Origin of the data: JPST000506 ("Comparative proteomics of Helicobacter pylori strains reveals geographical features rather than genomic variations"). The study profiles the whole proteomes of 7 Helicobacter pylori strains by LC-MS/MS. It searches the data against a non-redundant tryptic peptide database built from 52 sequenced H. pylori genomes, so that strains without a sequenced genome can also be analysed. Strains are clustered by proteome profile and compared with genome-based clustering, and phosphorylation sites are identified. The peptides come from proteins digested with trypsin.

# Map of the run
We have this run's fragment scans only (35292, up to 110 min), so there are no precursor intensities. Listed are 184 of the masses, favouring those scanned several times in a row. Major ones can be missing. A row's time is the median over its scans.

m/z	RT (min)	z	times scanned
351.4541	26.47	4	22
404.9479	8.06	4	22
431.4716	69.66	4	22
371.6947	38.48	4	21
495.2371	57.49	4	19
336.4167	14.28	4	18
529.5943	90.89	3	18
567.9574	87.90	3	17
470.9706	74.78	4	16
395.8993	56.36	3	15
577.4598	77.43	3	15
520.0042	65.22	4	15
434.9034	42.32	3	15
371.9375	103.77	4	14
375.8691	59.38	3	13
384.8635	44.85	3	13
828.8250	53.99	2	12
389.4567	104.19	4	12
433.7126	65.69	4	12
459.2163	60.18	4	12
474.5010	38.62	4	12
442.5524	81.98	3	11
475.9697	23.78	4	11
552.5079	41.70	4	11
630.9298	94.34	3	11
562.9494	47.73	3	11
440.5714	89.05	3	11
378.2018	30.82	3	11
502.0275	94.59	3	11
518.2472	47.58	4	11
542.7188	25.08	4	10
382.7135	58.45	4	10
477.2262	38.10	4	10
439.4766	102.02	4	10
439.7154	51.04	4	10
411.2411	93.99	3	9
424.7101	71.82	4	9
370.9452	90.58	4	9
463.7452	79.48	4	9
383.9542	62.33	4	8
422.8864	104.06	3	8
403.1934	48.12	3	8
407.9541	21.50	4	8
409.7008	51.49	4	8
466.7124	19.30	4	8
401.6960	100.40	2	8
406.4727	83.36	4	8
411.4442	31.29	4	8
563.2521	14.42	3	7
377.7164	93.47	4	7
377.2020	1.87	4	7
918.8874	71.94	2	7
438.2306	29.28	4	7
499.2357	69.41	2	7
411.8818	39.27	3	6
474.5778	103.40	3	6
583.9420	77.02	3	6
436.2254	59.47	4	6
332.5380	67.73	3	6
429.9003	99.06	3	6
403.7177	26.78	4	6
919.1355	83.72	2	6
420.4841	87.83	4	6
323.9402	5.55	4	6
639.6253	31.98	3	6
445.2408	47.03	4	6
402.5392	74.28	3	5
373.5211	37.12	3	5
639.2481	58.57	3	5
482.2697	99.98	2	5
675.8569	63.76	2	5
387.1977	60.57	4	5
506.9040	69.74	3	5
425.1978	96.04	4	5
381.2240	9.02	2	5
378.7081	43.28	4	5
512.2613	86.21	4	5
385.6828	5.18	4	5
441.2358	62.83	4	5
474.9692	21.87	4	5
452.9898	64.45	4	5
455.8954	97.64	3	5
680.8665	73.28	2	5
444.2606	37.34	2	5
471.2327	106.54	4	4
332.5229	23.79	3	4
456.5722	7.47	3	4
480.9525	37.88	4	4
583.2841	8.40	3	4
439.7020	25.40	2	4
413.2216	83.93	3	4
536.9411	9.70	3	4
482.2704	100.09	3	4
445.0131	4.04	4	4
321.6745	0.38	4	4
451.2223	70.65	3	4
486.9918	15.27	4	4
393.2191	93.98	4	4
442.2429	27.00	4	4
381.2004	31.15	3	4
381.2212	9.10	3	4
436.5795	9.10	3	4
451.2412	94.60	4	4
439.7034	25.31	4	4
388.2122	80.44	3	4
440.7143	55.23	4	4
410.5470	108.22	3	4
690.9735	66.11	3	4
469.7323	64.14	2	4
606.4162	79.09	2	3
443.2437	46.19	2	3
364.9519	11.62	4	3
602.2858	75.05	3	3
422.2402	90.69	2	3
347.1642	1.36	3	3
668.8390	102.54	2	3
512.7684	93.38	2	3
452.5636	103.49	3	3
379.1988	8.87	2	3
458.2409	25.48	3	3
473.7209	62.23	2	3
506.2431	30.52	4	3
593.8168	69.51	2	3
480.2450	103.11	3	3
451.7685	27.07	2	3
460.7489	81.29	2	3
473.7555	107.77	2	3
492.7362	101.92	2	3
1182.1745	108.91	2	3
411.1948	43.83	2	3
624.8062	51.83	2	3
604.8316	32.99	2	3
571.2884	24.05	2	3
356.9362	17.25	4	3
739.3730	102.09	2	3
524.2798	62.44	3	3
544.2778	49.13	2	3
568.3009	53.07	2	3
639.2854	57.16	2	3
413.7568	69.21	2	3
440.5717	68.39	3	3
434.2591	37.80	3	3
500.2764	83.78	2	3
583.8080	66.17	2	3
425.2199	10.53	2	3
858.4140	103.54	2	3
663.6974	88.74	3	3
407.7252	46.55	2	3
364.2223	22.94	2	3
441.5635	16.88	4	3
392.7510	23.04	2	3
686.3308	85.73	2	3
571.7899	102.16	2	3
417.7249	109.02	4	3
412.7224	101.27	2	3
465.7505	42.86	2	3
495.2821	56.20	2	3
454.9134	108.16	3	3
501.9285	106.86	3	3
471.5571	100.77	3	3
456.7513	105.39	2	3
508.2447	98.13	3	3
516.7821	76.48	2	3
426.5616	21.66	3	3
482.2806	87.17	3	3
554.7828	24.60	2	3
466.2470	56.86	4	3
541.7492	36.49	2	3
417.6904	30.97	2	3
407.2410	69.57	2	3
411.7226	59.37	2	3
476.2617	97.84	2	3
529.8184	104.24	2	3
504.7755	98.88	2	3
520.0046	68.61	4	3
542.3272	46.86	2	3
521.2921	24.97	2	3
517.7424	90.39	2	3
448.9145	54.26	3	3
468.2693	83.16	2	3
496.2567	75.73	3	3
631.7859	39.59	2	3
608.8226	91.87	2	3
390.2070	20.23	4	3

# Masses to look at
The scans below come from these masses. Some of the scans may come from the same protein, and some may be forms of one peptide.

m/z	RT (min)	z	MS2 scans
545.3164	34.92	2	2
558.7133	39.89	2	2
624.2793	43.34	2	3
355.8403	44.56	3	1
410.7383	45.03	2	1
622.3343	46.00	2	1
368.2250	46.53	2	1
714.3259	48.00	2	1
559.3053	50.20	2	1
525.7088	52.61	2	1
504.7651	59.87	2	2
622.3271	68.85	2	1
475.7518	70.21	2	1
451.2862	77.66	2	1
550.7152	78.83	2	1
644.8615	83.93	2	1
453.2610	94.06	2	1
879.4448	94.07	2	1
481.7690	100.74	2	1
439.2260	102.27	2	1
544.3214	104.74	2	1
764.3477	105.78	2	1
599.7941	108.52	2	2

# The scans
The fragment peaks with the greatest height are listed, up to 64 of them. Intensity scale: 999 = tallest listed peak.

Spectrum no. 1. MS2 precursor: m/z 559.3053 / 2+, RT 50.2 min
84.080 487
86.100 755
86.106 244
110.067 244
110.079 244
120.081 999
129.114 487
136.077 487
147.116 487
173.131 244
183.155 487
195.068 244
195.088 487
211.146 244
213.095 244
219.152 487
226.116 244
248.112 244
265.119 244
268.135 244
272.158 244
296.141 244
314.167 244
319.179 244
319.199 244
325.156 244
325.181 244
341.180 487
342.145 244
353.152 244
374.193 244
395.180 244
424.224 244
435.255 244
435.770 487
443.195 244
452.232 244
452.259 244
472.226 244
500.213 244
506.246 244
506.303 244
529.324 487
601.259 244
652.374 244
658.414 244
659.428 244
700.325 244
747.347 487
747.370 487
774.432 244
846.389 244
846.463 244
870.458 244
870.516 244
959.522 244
Proposed sequence: ASIVSAHGFTK
Confidence: 0.99
What each peak is:
120.081  immonium F
86.100  immonium L/I
84.080  immonium K-NH3
147.116  y1
747.370  y7
272.158  b3
374.193  y7^2
452.259  y4
846.463  y8
870.458  b9
959.522  y9

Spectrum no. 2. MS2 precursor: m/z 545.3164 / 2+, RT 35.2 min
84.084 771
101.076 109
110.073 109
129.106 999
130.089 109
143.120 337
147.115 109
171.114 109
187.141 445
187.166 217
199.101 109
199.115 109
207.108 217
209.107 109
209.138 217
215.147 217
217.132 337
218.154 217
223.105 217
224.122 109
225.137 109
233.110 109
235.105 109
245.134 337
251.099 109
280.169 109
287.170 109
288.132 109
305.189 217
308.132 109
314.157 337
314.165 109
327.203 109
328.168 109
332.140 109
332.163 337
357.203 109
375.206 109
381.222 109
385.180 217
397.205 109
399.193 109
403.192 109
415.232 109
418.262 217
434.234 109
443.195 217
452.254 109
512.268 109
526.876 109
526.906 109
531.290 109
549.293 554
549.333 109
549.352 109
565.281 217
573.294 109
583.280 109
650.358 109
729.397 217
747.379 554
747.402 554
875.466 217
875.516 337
Proposed sequence: TLKPTPFSAK
Confidence: 0.99
What each peak is:
129.106  y1-H2O
84.084  immonium K-NH3
549.293  y5
747.402  y7
187.141  a2
314.157  int(PFS-H2O)
332.163  int(PFS)
875.516  y8
215.147  b2
218.154  y2
305.189  y3
729.397  y7-H2O
130.089  y1-NH3
147.115  y1
287.170  y3-H2O
327.203  int(KPT)
434.234  y4-H2O
452.254  y4
531.290  y5-H2O
650.358  y6

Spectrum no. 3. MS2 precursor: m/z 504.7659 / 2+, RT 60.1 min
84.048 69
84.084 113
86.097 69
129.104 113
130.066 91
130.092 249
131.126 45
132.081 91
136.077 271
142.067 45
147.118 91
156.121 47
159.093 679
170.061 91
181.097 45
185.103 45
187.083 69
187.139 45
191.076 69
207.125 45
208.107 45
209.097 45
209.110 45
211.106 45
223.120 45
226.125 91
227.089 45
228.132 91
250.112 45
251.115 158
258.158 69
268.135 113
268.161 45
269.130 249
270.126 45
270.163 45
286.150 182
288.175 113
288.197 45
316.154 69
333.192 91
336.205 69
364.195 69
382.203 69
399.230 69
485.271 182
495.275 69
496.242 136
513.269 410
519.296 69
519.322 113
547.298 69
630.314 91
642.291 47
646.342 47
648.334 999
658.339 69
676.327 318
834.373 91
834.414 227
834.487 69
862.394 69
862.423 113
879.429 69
Proposed sequence: ERLNYWK
Confidence: 0.98
What each peak is:
648.334  a5
159.093  immonium W
513.269  b4
676.327  b5
136.077  immonium Y
269.130  b2-NH3
834.414  a6
286.150  b2
496.242  y3
129.104  y1-H2O
268.135  b2-H2O
862.423  b6
147.118  y1
228.132  int(LN)
333.192  y2
86.097  immonium L/I
258.158  a2
316.154  y2-NH3
382.203  b3-NH3
399.230  b3
495.275  b4-H2O
547.298  int(RLNY)
658.339  b5-H2O

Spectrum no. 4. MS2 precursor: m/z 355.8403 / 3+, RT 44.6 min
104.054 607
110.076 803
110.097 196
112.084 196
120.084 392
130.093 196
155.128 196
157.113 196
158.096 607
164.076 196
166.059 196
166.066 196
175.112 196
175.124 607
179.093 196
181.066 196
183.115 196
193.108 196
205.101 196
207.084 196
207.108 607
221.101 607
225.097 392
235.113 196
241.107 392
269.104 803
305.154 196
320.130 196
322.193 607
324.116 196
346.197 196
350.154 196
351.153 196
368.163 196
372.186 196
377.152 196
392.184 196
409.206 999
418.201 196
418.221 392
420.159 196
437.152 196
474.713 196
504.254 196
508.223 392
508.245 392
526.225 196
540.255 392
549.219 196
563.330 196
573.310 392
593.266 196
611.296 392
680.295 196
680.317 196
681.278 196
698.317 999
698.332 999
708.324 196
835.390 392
Proposed sequence: VMHSAMSFR
Confidence: 0.99
What each peak is:
409.206  y3
698.332  y6
269.104  int(MH)
104.054  immonium M
158.096  y1-NH3
175.124  y1
322.193  y2
120.084  immonium F
225.097  int(HS)
241.107  int(MH-CO)
508.223  b5-H2O
540.255  y4
611.296  y5
835.390  y7
207.084  int(HS-H2O)
305.154  y2-NH3
320.130  b6-H2O^2
350.154  precursor-NH3^3
368.163  b3
377.152  int(SAMS)
392.184  y3-NH3
418.201  y7^2
474.713  y8-H2O^2
526.225  b5
593.266  y5-H2O
680.317  y6-H2O
681.278  y6-NH3

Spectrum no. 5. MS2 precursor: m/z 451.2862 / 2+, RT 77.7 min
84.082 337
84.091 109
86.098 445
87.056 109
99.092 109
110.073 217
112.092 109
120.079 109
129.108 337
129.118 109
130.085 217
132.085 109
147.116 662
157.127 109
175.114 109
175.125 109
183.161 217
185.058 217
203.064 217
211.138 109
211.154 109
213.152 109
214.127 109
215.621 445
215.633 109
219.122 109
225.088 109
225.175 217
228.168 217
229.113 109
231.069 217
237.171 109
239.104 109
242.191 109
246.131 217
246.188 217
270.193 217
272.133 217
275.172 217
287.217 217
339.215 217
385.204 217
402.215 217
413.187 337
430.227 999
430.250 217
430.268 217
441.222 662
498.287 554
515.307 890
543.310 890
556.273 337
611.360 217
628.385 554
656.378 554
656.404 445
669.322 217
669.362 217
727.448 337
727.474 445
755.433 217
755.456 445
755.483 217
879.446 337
Proposed sequence: RLC(cam)LLVK
Confidence: 0.99
What each peak is:
430.227  b3
543.310  b4
147.116  y1
86.098  immonium L/I
656.404  b5
727.474  a6
755.456  b6
84.082  immonium K-NH3
413.187  b3-NH3
130.085  y1-NH3
228.168  y4-NH3^2
246.188  y2
270.193  b2
402.215  a3
129.118  a1
242.191  a2

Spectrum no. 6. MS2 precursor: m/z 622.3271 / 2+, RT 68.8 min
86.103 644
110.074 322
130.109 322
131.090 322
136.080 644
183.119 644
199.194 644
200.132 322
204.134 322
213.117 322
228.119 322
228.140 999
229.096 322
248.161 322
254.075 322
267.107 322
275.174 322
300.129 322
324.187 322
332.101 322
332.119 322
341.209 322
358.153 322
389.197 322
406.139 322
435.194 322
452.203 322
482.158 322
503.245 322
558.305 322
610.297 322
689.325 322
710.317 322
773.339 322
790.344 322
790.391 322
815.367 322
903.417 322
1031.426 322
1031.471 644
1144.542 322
Proposed sequence: LNIITGENNAGK
Confidence: 0.99
What each peak is:
228.140  b2
200.132  a2
204.134  y2
275.174  y3
300.129  int(NNA)
324.187  b3-NH3
341.209  b3
503.245  y5
689.325  y7
773.339  y8-NH3
790.391  y8
903.417  y9

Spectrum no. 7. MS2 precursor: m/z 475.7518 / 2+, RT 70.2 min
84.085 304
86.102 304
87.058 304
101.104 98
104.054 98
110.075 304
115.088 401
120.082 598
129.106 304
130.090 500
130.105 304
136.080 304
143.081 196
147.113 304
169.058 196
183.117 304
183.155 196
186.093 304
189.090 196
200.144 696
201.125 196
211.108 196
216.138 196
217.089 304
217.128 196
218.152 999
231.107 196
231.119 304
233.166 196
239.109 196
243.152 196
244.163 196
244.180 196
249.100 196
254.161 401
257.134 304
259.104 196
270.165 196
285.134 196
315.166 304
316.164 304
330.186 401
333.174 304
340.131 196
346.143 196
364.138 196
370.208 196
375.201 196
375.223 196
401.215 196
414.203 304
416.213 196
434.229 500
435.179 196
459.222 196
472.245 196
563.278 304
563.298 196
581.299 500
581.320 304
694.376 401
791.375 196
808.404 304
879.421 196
Proposed sequence: AANLFTDAK
Confidence: 0.99
What each peak is:
218.152  y2
120.082  immonium F
130.090  y1-NH3
434.229  y4
581.299  y5
115.088  a2
694.376  y6
87.058  immonium N
129.106  y1-H2O
147.113  y1
257.134  b3
315.166  y3-H2O
333.174  y3
563.278  y5-H2O
808.404  y7
143.081  b2
201.125  y2-NH3
239.109  b3-H2O
370.208  b4
375.201  int(NLF)
416.213  y4-H2O
791.375  y7-NH3
101.104  immonium K

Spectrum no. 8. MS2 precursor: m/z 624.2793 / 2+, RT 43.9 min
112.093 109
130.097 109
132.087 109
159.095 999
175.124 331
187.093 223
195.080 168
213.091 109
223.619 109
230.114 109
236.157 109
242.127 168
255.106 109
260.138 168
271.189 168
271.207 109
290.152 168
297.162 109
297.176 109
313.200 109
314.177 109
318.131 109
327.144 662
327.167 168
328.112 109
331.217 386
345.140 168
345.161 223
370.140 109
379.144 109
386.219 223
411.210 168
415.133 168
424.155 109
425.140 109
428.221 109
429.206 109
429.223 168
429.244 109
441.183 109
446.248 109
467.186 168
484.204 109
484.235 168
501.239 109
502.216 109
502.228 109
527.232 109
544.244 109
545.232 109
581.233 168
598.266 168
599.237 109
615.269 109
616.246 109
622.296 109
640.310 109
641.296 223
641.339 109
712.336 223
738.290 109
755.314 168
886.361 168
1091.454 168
Proposed sequence: GTWMNPDDRR
Confidence: 0.99
What each peak is:
327.144  b3-H2O
331.217  y2
175.124  y1
345.161  b3
641.296  y5-NH3
429.223  y3-NH3
755.314  y6-NH3
886.361  y7-NH3
328.112  int(PDD)
428.221  y3-H2O
446.248  y3
544.244  y4-NH3
545.232  y8^2
615.269  precursor-H2O^2
640.310  y5-H2O

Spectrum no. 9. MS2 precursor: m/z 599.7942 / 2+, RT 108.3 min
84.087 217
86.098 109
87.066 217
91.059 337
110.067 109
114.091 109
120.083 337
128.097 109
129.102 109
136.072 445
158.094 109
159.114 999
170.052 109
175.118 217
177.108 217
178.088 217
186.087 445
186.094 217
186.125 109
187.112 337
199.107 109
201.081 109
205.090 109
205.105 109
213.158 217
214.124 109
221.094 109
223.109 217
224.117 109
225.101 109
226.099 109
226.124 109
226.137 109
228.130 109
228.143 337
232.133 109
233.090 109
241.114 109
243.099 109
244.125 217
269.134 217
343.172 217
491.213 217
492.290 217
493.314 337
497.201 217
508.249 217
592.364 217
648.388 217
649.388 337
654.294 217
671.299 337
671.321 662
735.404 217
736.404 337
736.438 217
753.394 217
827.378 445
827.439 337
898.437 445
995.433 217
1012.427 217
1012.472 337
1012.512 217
Proposed sequence: SVNAGVYGFER
Confidence: 0.99
What each peak is:
159.114  a2
671.321  y5
827.378  y7
898.437  y8
120.083  immonium F
187.112  b2
1012.472  y9
175.118  y1
491.213  y4-NH3
497.201  int(YGFE)
508.249  y4
654.294  y5-NH3
995.433  y9-NH3
158.094  y1-NH3
228.130  int(AGV)

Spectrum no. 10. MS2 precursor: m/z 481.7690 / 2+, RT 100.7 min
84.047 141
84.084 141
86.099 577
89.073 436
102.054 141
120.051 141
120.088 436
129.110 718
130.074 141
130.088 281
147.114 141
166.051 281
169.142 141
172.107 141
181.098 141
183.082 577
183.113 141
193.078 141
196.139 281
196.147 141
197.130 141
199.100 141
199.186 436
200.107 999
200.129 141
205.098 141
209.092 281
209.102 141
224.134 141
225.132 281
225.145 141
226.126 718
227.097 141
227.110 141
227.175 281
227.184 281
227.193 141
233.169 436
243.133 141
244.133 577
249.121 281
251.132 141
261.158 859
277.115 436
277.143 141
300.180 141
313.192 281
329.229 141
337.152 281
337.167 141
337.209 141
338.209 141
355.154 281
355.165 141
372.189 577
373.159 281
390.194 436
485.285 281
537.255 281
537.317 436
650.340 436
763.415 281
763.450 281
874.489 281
Proposed sequence: AQLLFENK
Confidence: 0.99
What each peak is:
200.107  b2
261.158  y2
86.099  immonium L/I
183.082  b2-NH3
244.133  y2-NH3
372.189  y3-H2O
390.194  y3
650.340  y5
130.088  y1-NH3
313.192  b3
373.159  y3-NH3
537.255  y4
763.450  y6
874.489  y7-NH3
84.047  immonium E-H2O
84.084  immonium K-NH3
102.054  immonium E
147.114  y1
172.107  a2

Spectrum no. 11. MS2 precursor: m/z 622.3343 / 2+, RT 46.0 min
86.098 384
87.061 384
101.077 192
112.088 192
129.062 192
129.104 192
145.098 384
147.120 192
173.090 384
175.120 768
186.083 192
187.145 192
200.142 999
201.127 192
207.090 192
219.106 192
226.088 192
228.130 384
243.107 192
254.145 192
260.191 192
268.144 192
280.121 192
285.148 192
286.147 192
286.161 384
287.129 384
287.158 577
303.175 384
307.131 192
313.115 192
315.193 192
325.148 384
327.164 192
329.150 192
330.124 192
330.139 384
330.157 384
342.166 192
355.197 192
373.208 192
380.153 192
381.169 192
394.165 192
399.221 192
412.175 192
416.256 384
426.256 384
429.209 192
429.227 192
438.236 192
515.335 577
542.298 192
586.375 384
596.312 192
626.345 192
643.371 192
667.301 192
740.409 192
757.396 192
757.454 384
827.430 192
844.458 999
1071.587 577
Proposed sequence: TANISNQVIQR
Confidence: 0.99
What each peak is:
844.458  y7
175.120  y1
515.335  y4
1071.587  y9
86.098  immonium L/I
145.098  a2
173.090  b2
287.129  b3
303.175  y2
330.139  int(SNQ)
416.256  y3
757.454  y6
112.088  immonium R-NH3
286.147  y2-NH3
399.221  y3-NH3
429.209  int(NISN)
626.345  y5-NH3
643.371  y5
740.409  y6-NH3
827.430  y7-NH3

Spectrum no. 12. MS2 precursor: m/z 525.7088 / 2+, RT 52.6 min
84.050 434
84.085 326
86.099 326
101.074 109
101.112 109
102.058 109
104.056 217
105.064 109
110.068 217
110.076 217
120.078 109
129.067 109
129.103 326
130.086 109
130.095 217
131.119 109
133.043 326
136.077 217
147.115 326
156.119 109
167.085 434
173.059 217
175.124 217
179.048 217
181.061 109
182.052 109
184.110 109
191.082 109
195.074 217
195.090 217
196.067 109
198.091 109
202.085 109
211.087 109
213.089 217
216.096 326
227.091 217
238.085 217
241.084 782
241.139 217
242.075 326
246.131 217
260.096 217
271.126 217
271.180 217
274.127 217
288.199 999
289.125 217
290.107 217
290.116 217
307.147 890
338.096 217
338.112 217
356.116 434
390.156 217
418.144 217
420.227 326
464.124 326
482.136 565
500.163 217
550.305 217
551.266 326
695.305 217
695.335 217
Proposed sequence: (pyro)-QEDGSMLC(cam)K
Confidence: 0.99
What each peak is:
307.147  y2
241.084  b2
482.136  b5-H2O
356.116  b3
86.099  immonium L/I
129.103  y1-H2O
133.043  immonium C(cam)
147.115  y1
420.227  y3
551.266  y4
104.056  immonium M
213.089  a2
290.116  y2-NH3
338.096  b3-H2O
500.163  b5
695.335  y6
101.074  immonium Q
102.058  immonium E
130.086  y1-NH3

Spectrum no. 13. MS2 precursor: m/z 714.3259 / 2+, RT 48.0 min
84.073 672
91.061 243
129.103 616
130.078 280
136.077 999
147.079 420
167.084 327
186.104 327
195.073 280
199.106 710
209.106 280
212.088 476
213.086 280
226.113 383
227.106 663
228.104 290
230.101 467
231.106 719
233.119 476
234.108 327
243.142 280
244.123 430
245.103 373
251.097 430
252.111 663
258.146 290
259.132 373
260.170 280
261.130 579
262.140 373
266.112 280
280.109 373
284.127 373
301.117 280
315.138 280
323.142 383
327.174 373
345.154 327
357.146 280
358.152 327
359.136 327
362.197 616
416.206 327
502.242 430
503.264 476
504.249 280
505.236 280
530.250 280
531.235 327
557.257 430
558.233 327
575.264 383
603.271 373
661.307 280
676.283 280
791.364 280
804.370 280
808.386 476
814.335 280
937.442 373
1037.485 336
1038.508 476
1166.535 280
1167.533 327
Proposed sequence: YPETQ(deam)FNNATNK
Confidence: 0.70
What each peak is:
136.077  immonium Y
129.103  y1-H2O
362.197  y3
261.130  b2
808.386  y7
1038.508  y9
244.123  y2-NH3
575.264  y10-H2O^2
937.442  y8
416.206  y4-NH3
1167.533  b10
243.142  y2-H2O
530.250  y5-NH3
661.307  y6
791.364  y7-NH3

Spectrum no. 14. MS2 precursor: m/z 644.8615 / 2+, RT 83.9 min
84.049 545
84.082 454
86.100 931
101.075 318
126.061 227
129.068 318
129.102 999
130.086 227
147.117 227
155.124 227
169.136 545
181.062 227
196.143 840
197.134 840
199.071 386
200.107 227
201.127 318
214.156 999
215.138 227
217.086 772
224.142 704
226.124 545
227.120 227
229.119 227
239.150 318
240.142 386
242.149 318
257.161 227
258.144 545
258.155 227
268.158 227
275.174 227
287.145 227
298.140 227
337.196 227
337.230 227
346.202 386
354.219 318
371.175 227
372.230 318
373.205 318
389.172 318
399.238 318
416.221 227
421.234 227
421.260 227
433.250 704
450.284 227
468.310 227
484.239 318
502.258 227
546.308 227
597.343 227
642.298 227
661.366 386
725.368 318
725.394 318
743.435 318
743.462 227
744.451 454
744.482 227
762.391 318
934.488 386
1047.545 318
Proposed sequence: QIITATDISAQK
Confidence: 0.99
What each peak is:
129.102  y1-H2O
214.156  a2
224.142  b2-H2O
433.250  y4
258.144  y2-NH3
84.082  immonium K-NH3
346.202  y3
661.366  y6
934.488  y9
242.149  b2
389.172  int(TATD)
725.394  b7-H2O
762.391  y7
1047.545  y10
130.086  y1-NH3
147.117  y1
257.161  y2-H2O
275.174  y2
337.230  b3-H2O
416.221  y4-NH3
546.308  y5

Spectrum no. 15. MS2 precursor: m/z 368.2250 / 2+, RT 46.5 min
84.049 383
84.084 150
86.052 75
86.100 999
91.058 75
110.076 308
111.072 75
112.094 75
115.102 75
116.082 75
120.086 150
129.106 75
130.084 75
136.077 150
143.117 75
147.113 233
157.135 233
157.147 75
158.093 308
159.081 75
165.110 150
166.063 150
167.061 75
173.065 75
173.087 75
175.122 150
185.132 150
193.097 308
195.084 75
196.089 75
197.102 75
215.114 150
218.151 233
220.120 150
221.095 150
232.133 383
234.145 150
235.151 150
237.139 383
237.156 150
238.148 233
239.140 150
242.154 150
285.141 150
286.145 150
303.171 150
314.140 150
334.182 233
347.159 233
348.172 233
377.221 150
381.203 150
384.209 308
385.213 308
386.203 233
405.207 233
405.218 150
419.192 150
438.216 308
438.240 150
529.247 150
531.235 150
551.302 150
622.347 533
Proposed sequence: IALGYAK
Confidence: 0.99
What each peak is:
622.347  y6
147.113  y1
157.135  a2
218.151  y2
84.084  immonium K-NH3
136.077  immonium Y
185.132  b2
303.171  y6-NH3^2
381.203  y3
438.240  y4
551.302  y5
129.106  y1-H2O
130.084  y1-NH3

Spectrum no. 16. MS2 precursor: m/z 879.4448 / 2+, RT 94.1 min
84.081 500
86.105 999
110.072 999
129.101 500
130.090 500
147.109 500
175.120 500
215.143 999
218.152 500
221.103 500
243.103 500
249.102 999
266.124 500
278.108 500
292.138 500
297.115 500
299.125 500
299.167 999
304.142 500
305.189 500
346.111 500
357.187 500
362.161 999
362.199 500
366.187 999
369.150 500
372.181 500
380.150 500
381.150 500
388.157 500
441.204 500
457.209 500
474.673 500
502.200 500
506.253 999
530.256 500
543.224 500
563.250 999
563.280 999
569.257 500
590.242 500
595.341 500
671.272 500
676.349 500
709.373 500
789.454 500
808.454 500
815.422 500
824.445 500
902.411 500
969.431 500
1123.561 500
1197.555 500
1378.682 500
Proposed sequence: HQNYQNALILGSGGSAK
Confidence: 0.99
What each peak is:
110.072  immonium H
249.102  b2-NH3
299.167  int(NAL)
362.161  b3-H2O
506.253  y6
563.280  y7
84.081  immonium K-NH3
129.101  y1-H2O
130.090  y1-NH3
147.109  y1
218.152  y2
266.124  b2
305.189  y3
362.199  y4
380.150  b3
543.224  b4
671.272  b5
676.349  y8
789.454  y9
969.431  b8
1378.682  y14

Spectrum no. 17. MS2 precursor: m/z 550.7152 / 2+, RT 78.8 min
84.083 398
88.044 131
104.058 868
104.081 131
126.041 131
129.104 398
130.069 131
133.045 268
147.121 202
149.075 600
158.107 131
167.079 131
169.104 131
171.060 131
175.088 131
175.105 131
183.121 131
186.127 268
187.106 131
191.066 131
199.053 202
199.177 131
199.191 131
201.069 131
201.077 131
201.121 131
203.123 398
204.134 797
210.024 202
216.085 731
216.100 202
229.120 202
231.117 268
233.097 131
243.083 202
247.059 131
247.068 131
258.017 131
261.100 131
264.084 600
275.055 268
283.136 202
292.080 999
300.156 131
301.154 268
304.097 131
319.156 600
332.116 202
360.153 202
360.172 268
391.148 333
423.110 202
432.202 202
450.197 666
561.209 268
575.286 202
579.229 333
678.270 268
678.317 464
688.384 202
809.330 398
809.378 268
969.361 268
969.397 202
Proposed sequence: MC(cam)MVEMDGK
Confidence: 0.99
What each peak is:
292.080  b2
204.134  y2
450.197  y4
264.084  a2
319.156  y3
678.317  y6
129.104  y1-H2O
809.330  y7
391.148  int(C(cam)MV)
579.229  y5
301.154  y3-H2O
561.209  y5-H2O
360.153  int(MVE)
423.110  b3
432.202  y4-H2O
969.397  y8
187.106  y2-NH3
304.097  int(MDG)

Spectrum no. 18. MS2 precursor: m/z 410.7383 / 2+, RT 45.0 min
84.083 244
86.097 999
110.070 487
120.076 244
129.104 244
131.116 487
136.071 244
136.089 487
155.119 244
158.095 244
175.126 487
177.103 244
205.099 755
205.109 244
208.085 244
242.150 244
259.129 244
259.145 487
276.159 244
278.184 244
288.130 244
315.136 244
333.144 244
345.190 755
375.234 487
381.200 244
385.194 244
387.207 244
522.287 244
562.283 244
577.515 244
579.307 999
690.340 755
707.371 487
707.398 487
Proposed sequence: IQGFVTR
Confidence: 0.99
What each peak is:
86.097  immonium L/I
579.307  y5
345.190  y6-H2O^2
690.340  y6-NH3
175.126  y1
259.145  y2-NH3
375.234  y3
707.371  y6
120.076  immonium F
158.095  y1-NH3
242.150  b2
276.159  y2
522.287  y4
562.283  y5-NH3

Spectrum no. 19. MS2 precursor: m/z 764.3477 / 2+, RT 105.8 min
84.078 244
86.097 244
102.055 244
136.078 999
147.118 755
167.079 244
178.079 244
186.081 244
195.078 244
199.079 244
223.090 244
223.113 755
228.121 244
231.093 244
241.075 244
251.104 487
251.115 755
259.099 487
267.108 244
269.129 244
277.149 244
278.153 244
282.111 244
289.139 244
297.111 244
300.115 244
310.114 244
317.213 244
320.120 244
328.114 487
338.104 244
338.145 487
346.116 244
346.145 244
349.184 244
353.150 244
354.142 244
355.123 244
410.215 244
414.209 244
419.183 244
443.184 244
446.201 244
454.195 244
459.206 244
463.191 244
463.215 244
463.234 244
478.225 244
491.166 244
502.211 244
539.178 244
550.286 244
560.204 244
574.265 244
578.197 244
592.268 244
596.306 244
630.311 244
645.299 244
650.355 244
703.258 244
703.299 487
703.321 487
Proposed sequence: EESYSIVQENAMK
Confidence: 0.99
What each peak is:
136.078  immonium Y
147.118  y1
259.099  b2
328.114  b3-H2O
703.299  y6-NH3
84.078  immonium K-NH3
86.097  immonium L/I
102.055  a1
231.093  a2
241.075  b2-H2O
278.153  y2
346.116  b3
349.184  y3
410.215  y7^2
443.184  int(QENA)
446.201  y4-NH3
463.234  y4
491.166  b4-H2O
574.265  y5-H2O
578.197  b5-H2O
592.268  y5

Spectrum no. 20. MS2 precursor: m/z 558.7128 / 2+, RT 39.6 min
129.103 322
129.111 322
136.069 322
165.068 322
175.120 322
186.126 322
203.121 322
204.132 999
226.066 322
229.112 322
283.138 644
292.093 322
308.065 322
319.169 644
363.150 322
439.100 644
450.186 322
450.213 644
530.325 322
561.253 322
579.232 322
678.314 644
Against scan 17, the neutral mass is about 16.00 Da heavier. The peaks in common include scan 17's y2, y5 and y6. Moved by the same mass: scan 17's b3 to 439.100.
Proposed sequence: M(ox)C(cam)MVEMDGK
Confidence: 0.95
What each peak is:
204.132  y2
319.169  y3
439.100  b3
450.213  y4
678.314  y6
129.103  y1-H2O
186.126  y2-H2O
229.112  int(VE)
308.065  b2
561.253  y5-H2O
579.232  y5

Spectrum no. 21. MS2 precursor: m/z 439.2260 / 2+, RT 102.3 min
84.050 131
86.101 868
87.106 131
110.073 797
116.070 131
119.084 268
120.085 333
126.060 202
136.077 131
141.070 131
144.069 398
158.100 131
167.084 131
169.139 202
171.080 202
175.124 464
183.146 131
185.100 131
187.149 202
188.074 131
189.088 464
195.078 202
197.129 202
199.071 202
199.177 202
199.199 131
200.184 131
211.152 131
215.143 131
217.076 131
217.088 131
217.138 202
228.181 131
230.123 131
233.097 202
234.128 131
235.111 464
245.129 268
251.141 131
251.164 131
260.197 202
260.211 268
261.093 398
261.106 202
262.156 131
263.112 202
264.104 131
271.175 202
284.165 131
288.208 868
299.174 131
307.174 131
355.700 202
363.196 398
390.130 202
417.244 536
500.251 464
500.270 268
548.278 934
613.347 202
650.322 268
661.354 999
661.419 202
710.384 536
Proposed sequence: DTLMEIR
Confidence: 0.99
What each peak is:
661.354  y5
548.278  y4
288.208  y2
417.244  y3
175.124  y1
189.088  a2
199.071  b2-H2O
271.175  y2-NH3
217.076  b2

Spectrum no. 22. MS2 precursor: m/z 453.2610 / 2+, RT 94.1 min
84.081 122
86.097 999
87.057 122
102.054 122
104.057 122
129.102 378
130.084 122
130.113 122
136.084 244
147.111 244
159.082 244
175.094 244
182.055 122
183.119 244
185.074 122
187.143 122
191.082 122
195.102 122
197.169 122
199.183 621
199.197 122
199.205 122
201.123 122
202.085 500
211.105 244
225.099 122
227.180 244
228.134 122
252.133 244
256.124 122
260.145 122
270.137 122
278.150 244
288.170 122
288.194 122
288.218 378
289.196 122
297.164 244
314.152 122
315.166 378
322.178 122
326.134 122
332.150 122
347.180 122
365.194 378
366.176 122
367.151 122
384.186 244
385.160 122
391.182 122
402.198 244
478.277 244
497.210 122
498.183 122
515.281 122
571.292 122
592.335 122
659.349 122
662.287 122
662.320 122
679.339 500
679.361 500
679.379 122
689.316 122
Proposed sequence: LLSNLSMK
Confidence: 0.99
What each peak is:
86.097  immonium L/I
199.183  a2
679.339  y6
129.102  y1-H2O
315.166  int(LSN)
365.194  y3
147.111  y1
227.180  b2
278.150  y2
297.164  int(LSN-H2O)
402.198  int(SNLS)
478.277  y4
84.081  immonium K-NH3
87.057  immonium N
104.057  immonium M
130.084  y1-NH3
260.145  y2-H2O
347.180  y3-H2O
592.335  y5
662.320  y6-NH3

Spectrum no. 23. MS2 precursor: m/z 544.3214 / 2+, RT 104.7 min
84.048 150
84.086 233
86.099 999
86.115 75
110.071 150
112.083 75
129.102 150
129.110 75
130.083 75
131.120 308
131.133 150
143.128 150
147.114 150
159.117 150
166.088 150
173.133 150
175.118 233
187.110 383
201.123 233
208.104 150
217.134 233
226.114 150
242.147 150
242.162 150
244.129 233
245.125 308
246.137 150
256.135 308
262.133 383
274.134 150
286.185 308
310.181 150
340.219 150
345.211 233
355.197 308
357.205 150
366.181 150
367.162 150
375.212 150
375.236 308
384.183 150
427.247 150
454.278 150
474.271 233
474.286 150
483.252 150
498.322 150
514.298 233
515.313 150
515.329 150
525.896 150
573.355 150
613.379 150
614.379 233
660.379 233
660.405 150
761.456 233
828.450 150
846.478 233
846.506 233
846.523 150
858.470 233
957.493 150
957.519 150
Proposed sequence: IQSVSVVLDK
Confidence: 0.99
What each peak is:
86.099  immonium L/I
262.133  y2
244.129  y2-H2O
846.506  y8
129.102  y1-H2O
147.114  y1
242.147  b2
274.134  int(SVS)
357.205  y3-H2O
375.212  y3
427.247  int(VVLD)
474.286  y4
573.355  y5
660.405  y6
828.450  y8-H2O
957.519  y9-NH3
130.083  y1-NH3

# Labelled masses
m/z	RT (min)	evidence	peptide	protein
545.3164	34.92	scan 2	TLKPTPFSAK	a variant or close relative of fabH
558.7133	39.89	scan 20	M(ox)C(cam)MVEMDGK	NADH-quinone oxidoreductase subunit G (A0ABD6HSG3)
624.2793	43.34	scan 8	GTWMNPDDRR	Acetone carboxylase subunit alpha (A0ABD6HIV7)
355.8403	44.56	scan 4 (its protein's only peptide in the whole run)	VMHSAMSFR	Protein hydE (A0A7K1P1W0) (rests on one peptide)
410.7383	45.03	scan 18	IQGFVTR	HP_1459 (or a close relative)
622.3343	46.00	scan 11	TANISNQVIQR	purB
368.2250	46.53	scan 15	IALGYAK	NFACT protein RNA binding domain-containing protein (A0AAD1G399)
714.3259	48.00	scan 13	YPETQ(deam)FNNATNK (uncertain)	NADH-quinone oxidoreductase subunit G (A0ABD6HSG3), if the peptide is right
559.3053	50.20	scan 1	ASIVSAHGFTK	rnc
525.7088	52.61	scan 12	(pyro)-QEDGSMLC(cam)K	a variant or close relative of trxB
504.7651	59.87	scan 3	ERLNYWK	rpsP
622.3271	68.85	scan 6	LNIITGENNAGK	AAA family ATPase (A0A3N5CPK3)
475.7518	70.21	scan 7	AANLFTDAK	Outer membrane protein (A0ABD7CCJ4)
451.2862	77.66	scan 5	RLC(cam)LLVK	glyS
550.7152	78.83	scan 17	MC(cam)MVEMDGK	NADH-quinone oxidoreductase subunit G (A0ABD6HSG3)
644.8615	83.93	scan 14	QIITATDISAQK	flgS
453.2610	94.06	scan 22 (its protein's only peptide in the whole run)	LLSNLSMK	a variant or close relative of Outer membrane protein (A0ABD7CDV8) (rests on one peptide)
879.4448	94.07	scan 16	HQNYQNALILGSGGSAK	aroE
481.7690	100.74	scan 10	AQLLFENK	Flagellar protein (A0A1A9HA97)
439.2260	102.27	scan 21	DTLMEIR	nadC
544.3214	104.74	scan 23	IQSVSVVLDK	Cobalt-zinc-cadmium resistance protein (A0A377RRZ7)
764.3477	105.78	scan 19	EESYSIVQENAMK	purB
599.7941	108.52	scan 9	SVNAGVYGFER	glmU

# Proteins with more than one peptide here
- Scans 11 and 19: 2 peptides of Adenylosuccinate lyase (purB, P56468). These scans cover residues 206-216 and 369-381 of its 440 residues.